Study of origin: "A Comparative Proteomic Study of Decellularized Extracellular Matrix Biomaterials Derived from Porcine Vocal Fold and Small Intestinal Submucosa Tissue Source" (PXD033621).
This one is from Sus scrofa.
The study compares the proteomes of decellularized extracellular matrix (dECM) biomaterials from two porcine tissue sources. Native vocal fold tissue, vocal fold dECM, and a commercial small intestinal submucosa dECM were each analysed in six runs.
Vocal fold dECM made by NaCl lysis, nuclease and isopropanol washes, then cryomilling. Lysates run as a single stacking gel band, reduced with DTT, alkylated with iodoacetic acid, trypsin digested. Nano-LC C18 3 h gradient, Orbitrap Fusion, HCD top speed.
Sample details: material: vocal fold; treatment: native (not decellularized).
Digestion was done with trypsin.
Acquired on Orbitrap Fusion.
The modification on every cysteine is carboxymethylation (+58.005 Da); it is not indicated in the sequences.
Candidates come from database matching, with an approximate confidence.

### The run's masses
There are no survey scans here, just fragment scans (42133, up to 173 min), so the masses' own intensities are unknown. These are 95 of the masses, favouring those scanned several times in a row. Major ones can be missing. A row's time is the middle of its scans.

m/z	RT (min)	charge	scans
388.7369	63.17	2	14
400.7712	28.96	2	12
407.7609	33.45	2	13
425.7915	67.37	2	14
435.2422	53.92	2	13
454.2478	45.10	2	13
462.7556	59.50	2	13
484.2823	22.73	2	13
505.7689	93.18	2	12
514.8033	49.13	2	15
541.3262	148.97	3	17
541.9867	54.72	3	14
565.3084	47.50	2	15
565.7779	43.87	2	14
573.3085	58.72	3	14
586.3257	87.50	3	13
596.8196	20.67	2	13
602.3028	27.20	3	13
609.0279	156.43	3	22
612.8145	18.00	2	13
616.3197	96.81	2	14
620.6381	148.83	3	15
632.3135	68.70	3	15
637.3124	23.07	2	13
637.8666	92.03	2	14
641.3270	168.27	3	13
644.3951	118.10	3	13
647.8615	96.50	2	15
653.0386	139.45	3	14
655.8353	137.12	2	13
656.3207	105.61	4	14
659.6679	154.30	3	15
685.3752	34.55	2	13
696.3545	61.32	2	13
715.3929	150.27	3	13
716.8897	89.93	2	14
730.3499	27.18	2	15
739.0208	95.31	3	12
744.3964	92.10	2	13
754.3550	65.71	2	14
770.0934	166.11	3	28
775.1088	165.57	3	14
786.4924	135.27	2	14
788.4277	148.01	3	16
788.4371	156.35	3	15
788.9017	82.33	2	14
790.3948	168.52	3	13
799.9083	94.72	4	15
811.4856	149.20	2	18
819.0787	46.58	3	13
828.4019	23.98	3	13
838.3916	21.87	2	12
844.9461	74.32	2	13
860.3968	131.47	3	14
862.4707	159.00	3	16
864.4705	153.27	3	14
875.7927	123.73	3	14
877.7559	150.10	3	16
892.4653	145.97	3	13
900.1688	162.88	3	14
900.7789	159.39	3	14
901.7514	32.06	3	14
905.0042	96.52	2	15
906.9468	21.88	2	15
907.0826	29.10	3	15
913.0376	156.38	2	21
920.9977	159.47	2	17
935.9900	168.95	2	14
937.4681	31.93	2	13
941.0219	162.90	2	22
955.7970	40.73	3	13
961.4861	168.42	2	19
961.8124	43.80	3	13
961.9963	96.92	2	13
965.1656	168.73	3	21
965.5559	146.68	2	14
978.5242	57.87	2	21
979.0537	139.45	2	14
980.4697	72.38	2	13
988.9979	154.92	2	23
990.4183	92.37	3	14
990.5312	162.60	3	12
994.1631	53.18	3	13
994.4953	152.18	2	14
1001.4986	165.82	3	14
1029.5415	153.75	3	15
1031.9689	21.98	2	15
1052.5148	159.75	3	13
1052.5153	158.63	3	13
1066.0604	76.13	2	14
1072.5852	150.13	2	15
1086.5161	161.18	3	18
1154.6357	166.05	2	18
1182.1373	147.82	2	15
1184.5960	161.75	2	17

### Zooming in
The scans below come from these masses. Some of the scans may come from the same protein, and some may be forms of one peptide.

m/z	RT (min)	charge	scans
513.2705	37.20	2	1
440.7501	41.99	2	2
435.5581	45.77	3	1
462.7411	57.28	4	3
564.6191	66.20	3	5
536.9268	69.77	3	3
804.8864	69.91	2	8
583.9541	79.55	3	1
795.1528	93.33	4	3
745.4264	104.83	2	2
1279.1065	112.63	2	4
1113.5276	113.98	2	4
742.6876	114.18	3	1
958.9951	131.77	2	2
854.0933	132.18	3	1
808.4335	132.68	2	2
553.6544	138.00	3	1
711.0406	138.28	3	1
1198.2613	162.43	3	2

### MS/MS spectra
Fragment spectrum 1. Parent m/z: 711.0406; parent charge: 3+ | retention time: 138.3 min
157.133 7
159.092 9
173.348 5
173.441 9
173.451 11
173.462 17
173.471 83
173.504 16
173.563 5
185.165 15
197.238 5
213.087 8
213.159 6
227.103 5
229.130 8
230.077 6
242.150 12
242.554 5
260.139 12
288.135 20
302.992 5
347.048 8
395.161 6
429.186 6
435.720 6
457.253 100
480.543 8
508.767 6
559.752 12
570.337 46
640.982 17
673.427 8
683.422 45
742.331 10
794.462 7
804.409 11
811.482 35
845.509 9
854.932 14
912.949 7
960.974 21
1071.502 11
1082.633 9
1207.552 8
Labelled peaks:
- 159.092: immonium W
- 229.130: y4^2+
- 242.150: internal LQ
- 260.139: a2
- 288.135: b2
- 429.186: internal WNQ
- 457.253: y4
- 570.337: y5
- 683.422: y6
- 811.482: y7
- 1082.633: y10
- 1207.552: b10
Potential peptides:
1) TWWNQFSVSALQLLPANR (very likely, 90%)

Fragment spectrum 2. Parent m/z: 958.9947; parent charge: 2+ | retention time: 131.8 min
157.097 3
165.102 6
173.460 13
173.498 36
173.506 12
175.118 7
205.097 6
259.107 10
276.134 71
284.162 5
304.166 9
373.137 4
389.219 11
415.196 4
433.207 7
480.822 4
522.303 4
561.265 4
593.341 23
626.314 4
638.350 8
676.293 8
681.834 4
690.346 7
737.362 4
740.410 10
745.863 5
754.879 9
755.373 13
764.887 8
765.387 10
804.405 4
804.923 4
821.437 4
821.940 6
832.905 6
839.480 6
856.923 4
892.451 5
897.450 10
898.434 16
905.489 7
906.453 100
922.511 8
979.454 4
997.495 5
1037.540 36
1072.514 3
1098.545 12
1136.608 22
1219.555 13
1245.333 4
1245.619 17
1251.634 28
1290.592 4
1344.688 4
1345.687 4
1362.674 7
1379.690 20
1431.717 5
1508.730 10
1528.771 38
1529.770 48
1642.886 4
Labelled peaks:
- 259.107: b2-NH3
- 276.134: b2
- 284.162: internal PSV
- 389.219: b3
- 638.350: y5
- 764.887: y13^2+
- 765.387: y13^2+ isotope
- 821.437: y14^2+
- 821.940: y14^2+ isotope
- 898.434: y7
- 997.495: y8
- 1098.545: y9
- 1245.619: y10
- 1344.688: y11
- 1345.687: y11 isotope
- 1431.717: y12
- 1528.771: y13
- 1529.770: y13 isotope
Potential peptides:
1) FQIPSVFTVCVSYLQK (near certain, 99%)

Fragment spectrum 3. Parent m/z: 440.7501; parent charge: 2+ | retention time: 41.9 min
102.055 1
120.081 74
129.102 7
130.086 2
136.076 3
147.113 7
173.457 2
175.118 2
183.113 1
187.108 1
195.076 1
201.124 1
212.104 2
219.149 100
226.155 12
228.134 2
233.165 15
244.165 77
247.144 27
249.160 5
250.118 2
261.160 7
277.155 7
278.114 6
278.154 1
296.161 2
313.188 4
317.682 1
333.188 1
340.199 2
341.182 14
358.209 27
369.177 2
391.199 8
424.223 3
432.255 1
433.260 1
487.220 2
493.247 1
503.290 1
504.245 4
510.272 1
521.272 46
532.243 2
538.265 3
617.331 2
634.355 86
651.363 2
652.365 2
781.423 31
Labelled peaks:
- 120.081: immonium F
- 129.102: y1-H2O
- 130.086: y1-NH3
- 136.076: immonium Y
- 147.113: y1
- 212.104: internal NP
- 219.149: a2
- 226.155: y2-H2O
- 233.165: internal FI-CO
- 244.165: y2
- 247.144: b2
- 249.160: internal IY-CO
- 250.118: internal YN-CO
- 261.160: internal FI
- 277.155: internal IY
- 278.114: internal YN
- 317.682: y5^2+
- 340.199: y3-H2O
- 341.182: y3-NH3
- 358.209: y3
- 391.199: internal IYN
- 424.223: internal FIY
- 504.245: y4-NH3
- 521.272: y4
- 538.265: internal FIYN
- 617.331: y5-NH3
- 634.355: y5
- 781.423: y6
Potential peptides:
1) VFIYNPK (near certain, 99%)

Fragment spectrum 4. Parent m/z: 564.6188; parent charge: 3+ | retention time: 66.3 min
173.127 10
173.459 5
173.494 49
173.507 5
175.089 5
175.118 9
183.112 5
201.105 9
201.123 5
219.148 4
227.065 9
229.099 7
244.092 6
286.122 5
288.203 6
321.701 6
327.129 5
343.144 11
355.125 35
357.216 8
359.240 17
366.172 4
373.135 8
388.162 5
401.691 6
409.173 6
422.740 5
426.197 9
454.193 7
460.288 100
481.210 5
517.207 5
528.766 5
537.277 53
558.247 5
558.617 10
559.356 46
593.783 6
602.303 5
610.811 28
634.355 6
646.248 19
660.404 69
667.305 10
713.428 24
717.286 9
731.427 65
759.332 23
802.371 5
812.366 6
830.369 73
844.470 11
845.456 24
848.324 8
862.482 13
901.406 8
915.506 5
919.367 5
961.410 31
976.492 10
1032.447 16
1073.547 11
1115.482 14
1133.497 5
Labelled peaks:
- 173.127: internal TV-CO
- 175.118: y1
- 183.112: internal TV-H2O
- 201.123: internal TV
- 288.203: y2
- 321.701: y6-H2O^2+
- 357.216: y7-H2O^2+
- 359.240: y3
- 388.162: b3
- 422.740: y8-H2O^2+
- 460.288: y4
- 481.210: b8^2+
- 517.207: b4
- 558.247: b10-H2O^2+
- 558.617: precursor-H2O^3+
- 559.356: y5
- 646.248: b5
- 660.404: y6
- 667.305: b12^2+
- 713.428: y7-H2O
- 759.332: b6
- 802.371: a7
- 812.366: b7-H2O
- 830.369: b7
- 844.470: y8-H2O
- 845.456: y8-NH3
- 862.482: y8
- 915.506: y9-H2O
- 961.410: b8
- 1032.447: b9
- 1115.482: b10-H2O
- 1133.497: b10
Potential peptides:
1) YSHEEIAMATVTALR (near certain, 99%)
Another precursor seems to contribute: EDQVFPMNPPKFDK (3+, m/z 564.61): b3 373.135, y5 634.355, y8 976.492, y9 1073.547

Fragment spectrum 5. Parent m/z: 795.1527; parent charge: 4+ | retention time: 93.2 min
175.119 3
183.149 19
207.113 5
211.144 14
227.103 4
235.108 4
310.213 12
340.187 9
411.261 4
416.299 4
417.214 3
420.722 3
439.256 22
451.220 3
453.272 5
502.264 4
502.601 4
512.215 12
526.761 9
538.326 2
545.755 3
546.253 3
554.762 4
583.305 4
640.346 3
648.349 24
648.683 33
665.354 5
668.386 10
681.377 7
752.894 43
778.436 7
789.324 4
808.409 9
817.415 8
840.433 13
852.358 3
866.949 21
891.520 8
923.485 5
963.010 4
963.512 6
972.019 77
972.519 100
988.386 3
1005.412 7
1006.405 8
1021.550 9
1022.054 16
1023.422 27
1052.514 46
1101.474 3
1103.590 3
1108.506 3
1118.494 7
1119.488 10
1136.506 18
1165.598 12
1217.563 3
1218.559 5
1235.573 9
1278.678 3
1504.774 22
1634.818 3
Labelled peaks:
- 175.119: y1
- 183.149: internal PI-CO
- 207.113: a2
- 211.144: internal PI
- 227.103: internal EP
- 235.108: b2
- 310.213: internal IVP
- 340.187: internal PEI
- 416.299: y3
- 417.214: b4-H2O
- 420.722: y7^2+
- 439.256: internal PIVE
- 453.272: internal PEIL
- 502.264: y13^3+
- 502.601: y13^3+ isotope
- 526.761: y9^2+
- 583.305: y10^2+
- 648.349: y17^3+
- 648.683: y17^3+ isotope
- 665.354: internal PIVEPE
- 668.386: y5
- 681.377: y18^3+
- 752.894: y13^2+
- 808.409: y14-H2O^2+
- 817.415: y14^2+
- 840.433: y7
- 852.358: b7
- 866.949: y15^2+
- 923.485: y16^2+
- 963.010: y17-H2O^2+
- 963.512: y17-NH3^2+
- 972.019: y17^2+
- 972.519: y17^2+ isotope
- 1005.412: b9-H2O
- 1006.405: b9-NH3
- 1021.550: y18^2+
- 1022.054: y18^2+ isotope
- 1023.422: b9
- 1052.514: y9
- 1108.506: a10
- 1118.494: b10-H2O
- 1119.488: b10-NH3
- 1136.506: b10
- 1165.598: y10
- 1217.563: b11-H2O
- 1218.559: b11-NH3
- 1235.573: b11
- 1278.678: y11
- 1504.774: y13
Potential peptides:
1) YASICQQNGIVPIVEPEILPDGDHDLKR (near certain, 99%)

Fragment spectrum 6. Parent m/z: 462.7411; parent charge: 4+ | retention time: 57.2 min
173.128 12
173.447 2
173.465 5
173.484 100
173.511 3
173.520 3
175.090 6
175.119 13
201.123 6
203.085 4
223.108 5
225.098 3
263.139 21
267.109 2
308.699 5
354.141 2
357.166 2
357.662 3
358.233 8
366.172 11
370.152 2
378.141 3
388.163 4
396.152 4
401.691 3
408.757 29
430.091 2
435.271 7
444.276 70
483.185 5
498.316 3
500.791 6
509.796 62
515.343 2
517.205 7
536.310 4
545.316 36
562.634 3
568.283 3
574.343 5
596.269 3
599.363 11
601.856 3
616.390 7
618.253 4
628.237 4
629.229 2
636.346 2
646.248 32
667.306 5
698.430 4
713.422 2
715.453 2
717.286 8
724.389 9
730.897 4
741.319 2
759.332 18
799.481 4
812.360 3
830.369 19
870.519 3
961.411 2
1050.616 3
Against scan 4, the neutral mass is about 156.10 Da heavier. Shared peaks include that scan's b3, b4, b5, b6, b7, b8, b12^2+ and y1. Moved by the same mass: scan 4's y3 to 515.343 (y4 here), y4 to 616.390 (y5 here), y5 to 715.453 (y6 here).
Labelled peaks:
- 173.128: internal TV-CO
- 175.090: internal AM-CO
- 175.119: y1
- 201.123: internal TV
- 203.085: internal AM
- 223.108: a2
- 225.098: internal SH
- 267.109: internal HE
- 308.699: y5^2+
- 354.141: internal SHE
- 358.233: y6^2+
- 370.152: b3-H2O
- 378.141: internal HEE-H2O
- 388.163: b3
- 396.152: internal HEE
- 408.757: y7^2+
- 435.271: y8-H2O^2+
- 444.276: y8^2+
- 483.185: internal SHEE
- 498.316: y4-NH3
- 500.791: y9-H2O^2+
- 509.796: y9^2+
- 515.343: y4
- 517.205: b4
- 536.310: y10-H2O^2+
- 545.316: y10^2+
- 599.363: y5-NH3
- 601.856: y11^2+
- 616.390: y5
- 618.253: a5
- 628.237: b5-H2O
- 646.248: b5
- 667.306: b12^2+
- 698.430: y6-NH3
- 715.453: y6
- 730.897: y13^2+
- 741.319: b6-H2O
- 759.332: b6
- 799.481: y7-NH3
- 812.360: b7-H2O
- 830.369: b7
- 870.519: y8-NH3
- 961.411: b8
Potential peptides:
1) YSHEEIAMATVTALRR (near certain, 99%)

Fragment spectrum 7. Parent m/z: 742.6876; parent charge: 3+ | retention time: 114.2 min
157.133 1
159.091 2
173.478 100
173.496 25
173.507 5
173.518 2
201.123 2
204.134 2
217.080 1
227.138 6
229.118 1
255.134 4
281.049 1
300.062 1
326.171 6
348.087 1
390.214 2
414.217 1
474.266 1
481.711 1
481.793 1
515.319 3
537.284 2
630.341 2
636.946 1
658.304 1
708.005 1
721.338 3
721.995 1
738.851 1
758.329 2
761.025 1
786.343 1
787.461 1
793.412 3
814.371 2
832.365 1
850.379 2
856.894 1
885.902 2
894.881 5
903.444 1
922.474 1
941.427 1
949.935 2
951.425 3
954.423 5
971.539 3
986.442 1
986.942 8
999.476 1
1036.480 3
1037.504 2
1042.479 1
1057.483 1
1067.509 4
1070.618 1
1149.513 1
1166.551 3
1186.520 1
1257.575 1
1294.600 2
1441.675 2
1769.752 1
Labelled peaks:
- 201.123: a2
- 229.118: b2
- 515.319: y5
- 630.341: y6
- 658.304: b6
- 793.412: y7
- 954.423: y8
- 999.476: y18^2+
- 1042.479: b10-H2O
- 1067.509: y9
Potential peptides:
1) DLQTEASLDSVLCYDPVTAK (very likely, 90%)

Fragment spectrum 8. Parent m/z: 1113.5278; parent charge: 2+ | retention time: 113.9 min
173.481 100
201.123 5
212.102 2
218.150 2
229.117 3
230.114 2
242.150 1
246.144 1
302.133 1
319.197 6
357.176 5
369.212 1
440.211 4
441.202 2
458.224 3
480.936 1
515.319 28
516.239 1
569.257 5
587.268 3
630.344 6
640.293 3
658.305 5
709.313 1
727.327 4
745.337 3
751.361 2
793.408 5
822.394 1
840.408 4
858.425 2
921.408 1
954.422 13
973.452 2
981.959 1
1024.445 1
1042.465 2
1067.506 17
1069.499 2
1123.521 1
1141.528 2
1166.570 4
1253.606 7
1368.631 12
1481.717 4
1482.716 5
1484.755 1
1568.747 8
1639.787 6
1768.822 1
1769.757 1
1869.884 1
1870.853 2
The same neutral mass as scan 7, in a different charge state and at about the same time. Shared peaks include that scan's b2, b6, y5, y6, y7, y8 and y9.
Labelled peaks:
- 201.123: a2
- 212.102: internal QT-H2O
- 218.150: y2
- 229.117: b2
- 230.114: internal QT
- 242.150: internal LQ
- 302.133: internal TEA
- 319.197: y3
- 357.176: b3
- 369.212: internal PVTA
- 440.211: b4-H2O
- 441.202: b4-NH3
- 458.224: b4
- 515.319: y5
- 569.257: b5-H2O
- 587.268: b5
- 630.344: y6
- 640.293: b6-H2O
- 658.305: b6
- 727.327: b7-H2O
- 745.337: b7
- 793.408: y7
- 840.408: b8-H2O
- 858.425: b8
- 954.422: y8
- 973.452: b9
- 1042.465: b10-H2O
- 1067.506: y9
- 1141.528: b11-H2O
- 1166.570: y10
- 1253.606: y11
- 1368.631: y12
- 1481.717: y13
- 1482.716: y13 isotope
- 1568.747: y14
- 1639.787: y15
- 1768.822: y16
- 1869.884: y17
Potential peptides:
1) DLQTEASLDSVLCYDPVTAK (near certain, 99%)

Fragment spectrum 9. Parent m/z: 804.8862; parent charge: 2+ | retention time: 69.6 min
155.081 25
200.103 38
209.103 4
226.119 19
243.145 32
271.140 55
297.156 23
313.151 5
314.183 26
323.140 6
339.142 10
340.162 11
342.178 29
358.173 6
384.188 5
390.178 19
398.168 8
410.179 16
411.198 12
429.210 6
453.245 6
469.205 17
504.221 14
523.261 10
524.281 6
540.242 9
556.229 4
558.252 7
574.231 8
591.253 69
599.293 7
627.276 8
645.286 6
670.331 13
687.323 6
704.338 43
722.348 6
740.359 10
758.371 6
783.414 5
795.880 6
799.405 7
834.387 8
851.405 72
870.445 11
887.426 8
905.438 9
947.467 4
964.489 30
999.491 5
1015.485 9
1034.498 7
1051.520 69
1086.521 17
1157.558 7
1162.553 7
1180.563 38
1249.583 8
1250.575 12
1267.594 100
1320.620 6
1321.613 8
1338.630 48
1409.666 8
Labelled peaks:
- 200.103: b3
- 209.103: internal HA
- 243.145: a4
- 271.140: b4
- 314.183: a5
- 339.142: internal SNH
- 342.178: b5
- 390.178: y3
- 410.179: internal SNHA
- 411.198: b6-H2O
- 429.210: b6
- 504.221: y4
- 540.242: b7-H2O
- 558.252: b7
- 574.231: y5-NH3
- 591.253: y5
- 627.276: b8-H2O
- 645.286: b8
- 704.338: y6
- 740.359: b9-H2O
- 758.371: b9
- 795.880: precursor-H2O^2+
- 834.387: y7-NH3
- 851.405: y7
- 887.426: b10-H2O
- 905.438: b10
- 947.467: y8-NH3
- 964.489: y8
- 1034.498: y9-NH3
- 1051.520: y9
- 1162.553: y10-H2O
- 1180.563: y10
- 1249.583: y11-H2O
- 1250.575: y11-NH3
- 1267.594: y11
- 1320.620: y12-H2O
- 1321.613: y12-NH3
- 1338.630: y12
- 1409.666: y13
Potential peptides:
1) AGAAASESLFISNHAY (near certain, 99%)

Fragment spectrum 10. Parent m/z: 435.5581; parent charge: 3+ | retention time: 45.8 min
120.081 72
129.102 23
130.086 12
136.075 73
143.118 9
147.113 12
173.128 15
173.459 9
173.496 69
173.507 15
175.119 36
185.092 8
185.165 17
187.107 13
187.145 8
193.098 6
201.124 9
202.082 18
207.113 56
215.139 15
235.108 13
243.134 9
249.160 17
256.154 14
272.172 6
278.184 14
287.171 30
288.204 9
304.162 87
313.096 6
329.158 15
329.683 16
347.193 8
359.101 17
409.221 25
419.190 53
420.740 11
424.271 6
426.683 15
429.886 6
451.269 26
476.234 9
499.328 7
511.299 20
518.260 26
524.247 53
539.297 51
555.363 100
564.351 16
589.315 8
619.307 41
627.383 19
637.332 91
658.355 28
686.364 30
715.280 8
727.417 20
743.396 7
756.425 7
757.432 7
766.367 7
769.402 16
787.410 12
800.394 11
Labelled peaks:
- 120.081: immonium F
- 175.119: y1
- 304.162: y2
- 329.158: b3
- 419.190: y3
- 424.271: internal GRPL
- 429.886: precursor-NH3^3+
- 511.299: a5
- 518.260: y4
- 539.297: b5
- 619.307: y5
- 686.364: b6
- 766.367: y6
- 769.402: b7-H2O
- 787.410: b7
Potential peptides:
1) DGRPLFTVDER (near certain, 99%)

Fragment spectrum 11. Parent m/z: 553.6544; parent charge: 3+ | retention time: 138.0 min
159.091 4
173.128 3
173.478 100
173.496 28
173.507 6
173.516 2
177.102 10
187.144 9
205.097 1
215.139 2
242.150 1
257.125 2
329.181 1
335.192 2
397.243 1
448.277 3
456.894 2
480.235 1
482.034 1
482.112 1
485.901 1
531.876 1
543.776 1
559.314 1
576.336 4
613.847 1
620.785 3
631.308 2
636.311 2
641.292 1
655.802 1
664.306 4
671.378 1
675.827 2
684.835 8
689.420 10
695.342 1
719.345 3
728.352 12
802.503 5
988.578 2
Labelled peaks:
- 187.144: a2
- 215.139: b2
- 335.192: y3
- 397.243: b4-H2O
- 448.277: y4
- 559.314: y5-NH3
- 576.336: y5
- 613.847: y10-H2O^2+
- 671.378: b6
- 689.420: y6
- 802.503: y7
- 988.578: y8
Potential peptides:
1) TISIQQWLIQLTSK (near certain, 99%)

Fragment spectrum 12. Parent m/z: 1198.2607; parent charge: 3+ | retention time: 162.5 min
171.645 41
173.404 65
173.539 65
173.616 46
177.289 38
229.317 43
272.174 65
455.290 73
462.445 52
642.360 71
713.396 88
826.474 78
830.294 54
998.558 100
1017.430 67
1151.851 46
Labelled peaks:
- 272.174: y2
- 455.290: b4
- 642.360: y5
- 713.396: y6
- 826.474: y7
- 998.558: y9
Potential peptides:
1) DLILLVNDTAAVAYDPTENECYLTALAEQIPR (toss-up, 60%)

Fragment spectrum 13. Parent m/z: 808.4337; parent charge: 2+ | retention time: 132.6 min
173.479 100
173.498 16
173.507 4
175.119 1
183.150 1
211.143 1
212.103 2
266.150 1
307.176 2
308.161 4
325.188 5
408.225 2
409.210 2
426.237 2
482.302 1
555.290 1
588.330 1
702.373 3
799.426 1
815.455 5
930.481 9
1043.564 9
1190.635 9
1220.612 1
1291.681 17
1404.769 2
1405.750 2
Labelled peaks:
- 175.119: y1
- 212.103: b2
- 307.176: b3-H2O
- 308.161: b3-NH3
- 325.188: b3
- 408.225: y6^2+
- 409.210: b4-NH3
- 426.237: b4
- 555.290: b5-H2O
- 588.330: y4
- 702.373: y5
- 799.426: precursor-H2O^2+
- 815.455: y6
- 930.481: y7
- 1043.564: y8
- 1190.635: y9
- 1291.681: y10
- 1404.769: y11
Potential peptides:
1) NPITFLDLNNLWR (near certain, 99%)

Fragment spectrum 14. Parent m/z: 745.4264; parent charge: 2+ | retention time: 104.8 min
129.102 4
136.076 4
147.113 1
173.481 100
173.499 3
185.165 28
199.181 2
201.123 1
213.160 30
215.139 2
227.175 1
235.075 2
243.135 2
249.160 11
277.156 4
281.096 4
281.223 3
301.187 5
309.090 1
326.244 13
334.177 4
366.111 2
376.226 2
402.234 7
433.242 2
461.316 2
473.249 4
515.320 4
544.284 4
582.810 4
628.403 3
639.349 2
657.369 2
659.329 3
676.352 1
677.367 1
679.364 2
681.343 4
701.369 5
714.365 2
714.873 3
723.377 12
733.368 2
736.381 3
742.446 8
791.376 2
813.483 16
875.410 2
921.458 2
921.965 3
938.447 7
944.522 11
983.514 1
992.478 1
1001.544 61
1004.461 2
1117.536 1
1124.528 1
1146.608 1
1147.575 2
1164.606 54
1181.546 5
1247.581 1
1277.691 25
Labelled peaks:
- 129.102: y1-H2O
- 136.076: immonium Y
- 147.113: y1
- 185.165: a2
- 199.181: internal II-CO
- 213.160: b2
- 215.139: internal LT
- 227.175: internal II
- 249.160: internal IY-CO
- 277.156: internal IY
- 301.187: y3
- 326.244: b3
- 334.177: internal IYG
- 402.234: y4
- 515.320: y5
- 582.810: y11^2+
- 628.403: y6
- 639.349: y12^2+
- 677.367: b6
- 742.446: y7
- 813.483: y8
- 944.522: y9
- 1001.544: y10
- 1147.575: y11-NH3
- 1164.606: y11
- 1277.691: y12
Potential peptides:
1) VIIYGMANLLTGPK (near certain, 99%)

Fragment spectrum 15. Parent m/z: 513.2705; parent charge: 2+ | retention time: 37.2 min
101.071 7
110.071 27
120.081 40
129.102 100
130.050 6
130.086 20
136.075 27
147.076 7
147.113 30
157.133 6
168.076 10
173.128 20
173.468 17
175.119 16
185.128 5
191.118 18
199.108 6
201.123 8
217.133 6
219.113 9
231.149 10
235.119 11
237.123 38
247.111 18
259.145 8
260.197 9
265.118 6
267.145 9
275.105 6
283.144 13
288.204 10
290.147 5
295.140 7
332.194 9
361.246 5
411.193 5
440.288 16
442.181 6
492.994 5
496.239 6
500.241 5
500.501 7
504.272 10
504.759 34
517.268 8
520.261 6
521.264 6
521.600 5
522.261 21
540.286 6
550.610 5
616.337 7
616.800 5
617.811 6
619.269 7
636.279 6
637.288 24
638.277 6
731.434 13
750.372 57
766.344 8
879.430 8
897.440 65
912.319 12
Labelled peaks:
- 120.081: immonium F
- 129.102: y1-H2O
- 130.086: y1-NH3
- 147.113: y1
- 259.145: b2-NH3
- 260.197: y2
- 361.246: y3
- 504.759: precursor-NH3^2+
- 522.261: y4
- 637.288: y5
- 750.372: y6
- 766.344: b6
- 879.430: b7
- 897.440: y7
Potential peptides:
1) KFIDCTLK (near certain, 99%)

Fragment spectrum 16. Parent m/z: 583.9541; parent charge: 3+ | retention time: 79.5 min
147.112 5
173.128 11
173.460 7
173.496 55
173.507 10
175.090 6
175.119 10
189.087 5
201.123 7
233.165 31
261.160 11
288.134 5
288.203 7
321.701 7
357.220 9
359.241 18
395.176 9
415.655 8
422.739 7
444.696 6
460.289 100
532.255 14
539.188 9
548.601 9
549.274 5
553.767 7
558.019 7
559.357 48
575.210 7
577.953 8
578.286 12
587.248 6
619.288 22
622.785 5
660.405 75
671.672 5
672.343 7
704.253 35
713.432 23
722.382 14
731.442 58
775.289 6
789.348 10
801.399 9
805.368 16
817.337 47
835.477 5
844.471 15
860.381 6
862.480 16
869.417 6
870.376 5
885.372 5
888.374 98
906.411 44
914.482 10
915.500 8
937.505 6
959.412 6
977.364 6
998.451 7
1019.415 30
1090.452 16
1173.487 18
Relative to scan 4, the neutral mass is about 58.01 Da heavier. Recurring here: that scan's y1, y2, y3, y4, y5, y6 and y8. Shifted by that mass: that scan's b4 to 575.210, b5 to 704.253, b6 to 817.337, b7 to 888.374, b8 to 1019.415.
Labelled peaks:
- 173.128: internal TV-CO
- 175.119: y1
- 201.123: internal TV
- 288.203: y2
- 321.701: y6-H2O^2+
- 357.220: y7-H2O^2+
- 359.241: y3
- 422.739: y8-H2O^2+
- 460.289: y4
- 559.357: y5
- 575.210: b4
- 577.953: precursor-H2O^3+
- 578.286: precursor-H2O^3+ isotope
- 587.248: b10-H2O^2+
- 660.405: y6
- 704.253: b5
- 713.432: y7-H2O
- 731.442: y7
- 789.348: a6
- 817.337: b6
- 844.471: y8-H2O
- 860.381: a7
- 862.480: y8
- 888.374: b7
- 1019.415: b8
- 1090.452: b9
- 1173.487: b10-H2O
Potential peptides:
1) [+42.0106]-YSH[+15.9949]EEIAMATVTALR (very likely, 90%)

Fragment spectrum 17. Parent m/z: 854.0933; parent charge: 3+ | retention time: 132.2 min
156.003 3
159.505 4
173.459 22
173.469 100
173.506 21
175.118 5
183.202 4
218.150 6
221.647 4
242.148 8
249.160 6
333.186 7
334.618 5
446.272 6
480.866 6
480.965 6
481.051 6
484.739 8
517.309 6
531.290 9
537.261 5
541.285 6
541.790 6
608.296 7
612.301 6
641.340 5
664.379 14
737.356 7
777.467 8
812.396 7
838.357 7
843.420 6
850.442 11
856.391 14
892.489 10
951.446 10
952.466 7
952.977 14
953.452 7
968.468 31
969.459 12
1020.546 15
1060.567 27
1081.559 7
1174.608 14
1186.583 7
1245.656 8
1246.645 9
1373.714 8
Labelled peaks:
- 175.118: y1
- 249.160: a2
- 333.186: y3
- 446.272: y4
- 517.309: y5
- 664.379: y6
- 777.467: y7
- 892.489: y8
- 1020.546: y9
Potential peptides:
1) YLYSATIDLNDGNVQDIFALASR isolated at M+1 (long shot, 35%)
2) YLYSATIDLN[+0.9840]DGNVQDIFALASR (long shot, 30%)
3) YLYSATIDLNDGN[+0.9840]VQDIFALASR (long shot, 25%)
A deamidated peptide is hard to tell from a heavier isotope of the unmodified one.

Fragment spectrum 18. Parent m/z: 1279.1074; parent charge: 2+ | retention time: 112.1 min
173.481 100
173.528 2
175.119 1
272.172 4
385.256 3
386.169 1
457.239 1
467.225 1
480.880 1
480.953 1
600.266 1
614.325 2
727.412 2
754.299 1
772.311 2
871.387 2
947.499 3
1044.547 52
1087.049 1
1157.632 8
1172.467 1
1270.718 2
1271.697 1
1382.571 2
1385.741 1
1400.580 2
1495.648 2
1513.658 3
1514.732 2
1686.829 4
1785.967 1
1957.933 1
Labelled peaks:
- 175.119: y1
- 272.172: y2
- 385.256: y3
- 386.169: b5
- 467.225: b6-H2O
- 600.266: b7
- 614.325: y5
- 727.412: y6
- 754.299: b9-H2O
- 772.311: b9
- 871.387: b10
- 947.499: y8
- 1044.547: y9
- 1157.632: y10
- 1172.467: b13
- 1270.718: y11
- 1382.571: b15-H2O
- 1385.741: y12
- 1400.580: b15
- 1495.648: b16-H2O
- 1513.658: b16
- 1686.829: y15
- 1957.933: y18
Potential peptides:
1) AGAGEVN[+0.9840]GDVGDEDLLPGYLNDIPR (near certain, 99%)

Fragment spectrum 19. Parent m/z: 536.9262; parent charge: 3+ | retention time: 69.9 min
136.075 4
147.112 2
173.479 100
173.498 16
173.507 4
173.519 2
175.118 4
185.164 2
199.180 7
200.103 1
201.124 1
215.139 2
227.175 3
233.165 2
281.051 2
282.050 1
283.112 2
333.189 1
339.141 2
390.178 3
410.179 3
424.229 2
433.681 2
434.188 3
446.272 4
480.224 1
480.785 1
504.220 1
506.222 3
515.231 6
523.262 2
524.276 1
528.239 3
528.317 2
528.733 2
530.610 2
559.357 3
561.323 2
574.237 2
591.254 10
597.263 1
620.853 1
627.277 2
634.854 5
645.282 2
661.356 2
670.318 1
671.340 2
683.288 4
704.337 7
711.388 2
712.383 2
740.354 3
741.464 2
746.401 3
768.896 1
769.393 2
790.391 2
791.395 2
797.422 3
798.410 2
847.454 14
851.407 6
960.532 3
The same neutral mass as scan 9, at another charge and at about the same time. The peaks in common include that scan's b3, b8, y3, y4, y5, y6 and y7.
Labelled peaks:
- 136.075: immonium Y
- 200.103: b3
- 390.178: y3
- 504.220: y4
- 591.254: y5
- 627.277: b8-H2O
- 645.282: b8
- 670.318: b14-NH3^2+
- 704.337: y6
- 740.354: b9-H2O
- 851.407: y7
Potential peptides:
1) AGAAASESLFISNHAY (very likely, 90%)

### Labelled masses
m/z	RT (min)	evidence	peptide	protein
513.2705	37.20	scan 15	KFIDCTLK	KLHL41
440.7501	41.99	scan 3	VFIYNPK	KLHL41
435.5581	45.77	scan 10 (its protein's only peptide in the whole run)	DGRPLFTVDER	SGCG (rests on one peptide)
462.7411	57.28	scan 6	YSHEEIAMATVTALRR	ALDOA
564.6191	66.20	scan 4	YSHEEIAMATVTALR	ALDOA
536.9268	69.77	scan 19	AGAAASESLFISNHAY	ALDOA
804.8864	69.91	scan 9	AGAAASESLFISNHAY	ALDOA
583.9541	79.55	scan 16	[+42.0106]-YSH[+15.9949]EEIAMATVTALR	ALDOA
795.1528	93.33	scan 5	YASICQQNGIVPIVEPEILPDGDHDLKR	ALDOA
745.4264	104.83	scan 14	VIIYGMANLLTGPK	VAT1
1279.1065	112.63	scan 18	AGAGEVN[+0.9840]GDVGDEDLLPGYLNDIPR	KLHL41
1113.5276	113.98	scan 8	DLQTEASLDSVLCYDPVTAK	KLHL41
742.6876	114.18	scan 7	DLQTEASLDSVLCYDPVTAK	KLHL41
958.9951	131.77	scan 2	FQIPSVFTVCVSYLQK	KLHL41
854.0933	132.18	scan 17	YLYSATIDLNDGNVQDIFALASR isolated at M+1 (uncertain)	KLHL41
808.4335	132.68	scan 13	NPITFLDLNNLWR	MAOB
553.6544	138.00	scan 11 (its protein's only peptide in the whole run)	TISIQQWLIQLTSK	MT-ATP6 (rests on one peptide)
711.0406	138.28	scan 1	TWWNQFSVSALQLLPANR	VAT1
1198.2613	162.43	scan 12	DLILLVNDTAAVAYDPTENECYLTALAEQIPR (uncertain)	KLHL41, if the peptide is right

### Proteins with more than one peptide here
- Scans 1 and 14: 2 peptides of Synaptic vesicle membrane protein VAT-1 homolog (VAT1, A0A8D0YLH0). These scans cover residues 289-302 and 311-328 of its 400 residues.
- Scans 2, 3, 7, 8, 15, 17 and 18: 6 peptides of BBSome complex member BBS5 (KLHL41, A0A8D0JKT1). These scans cover residues 373-380, 432-470, 615-639, 749-768 and 807-813 of its 948 residues. Scan 12 may belong here too.
- Scans 4, 5, 6, 9, 16 and 19: 4 peptides of Fructose-bisphosphate aldolase (ALDOA, A0A8D1HN75). These scans cover residues 346-373, 416-431 and 521-536 of its 536 residues.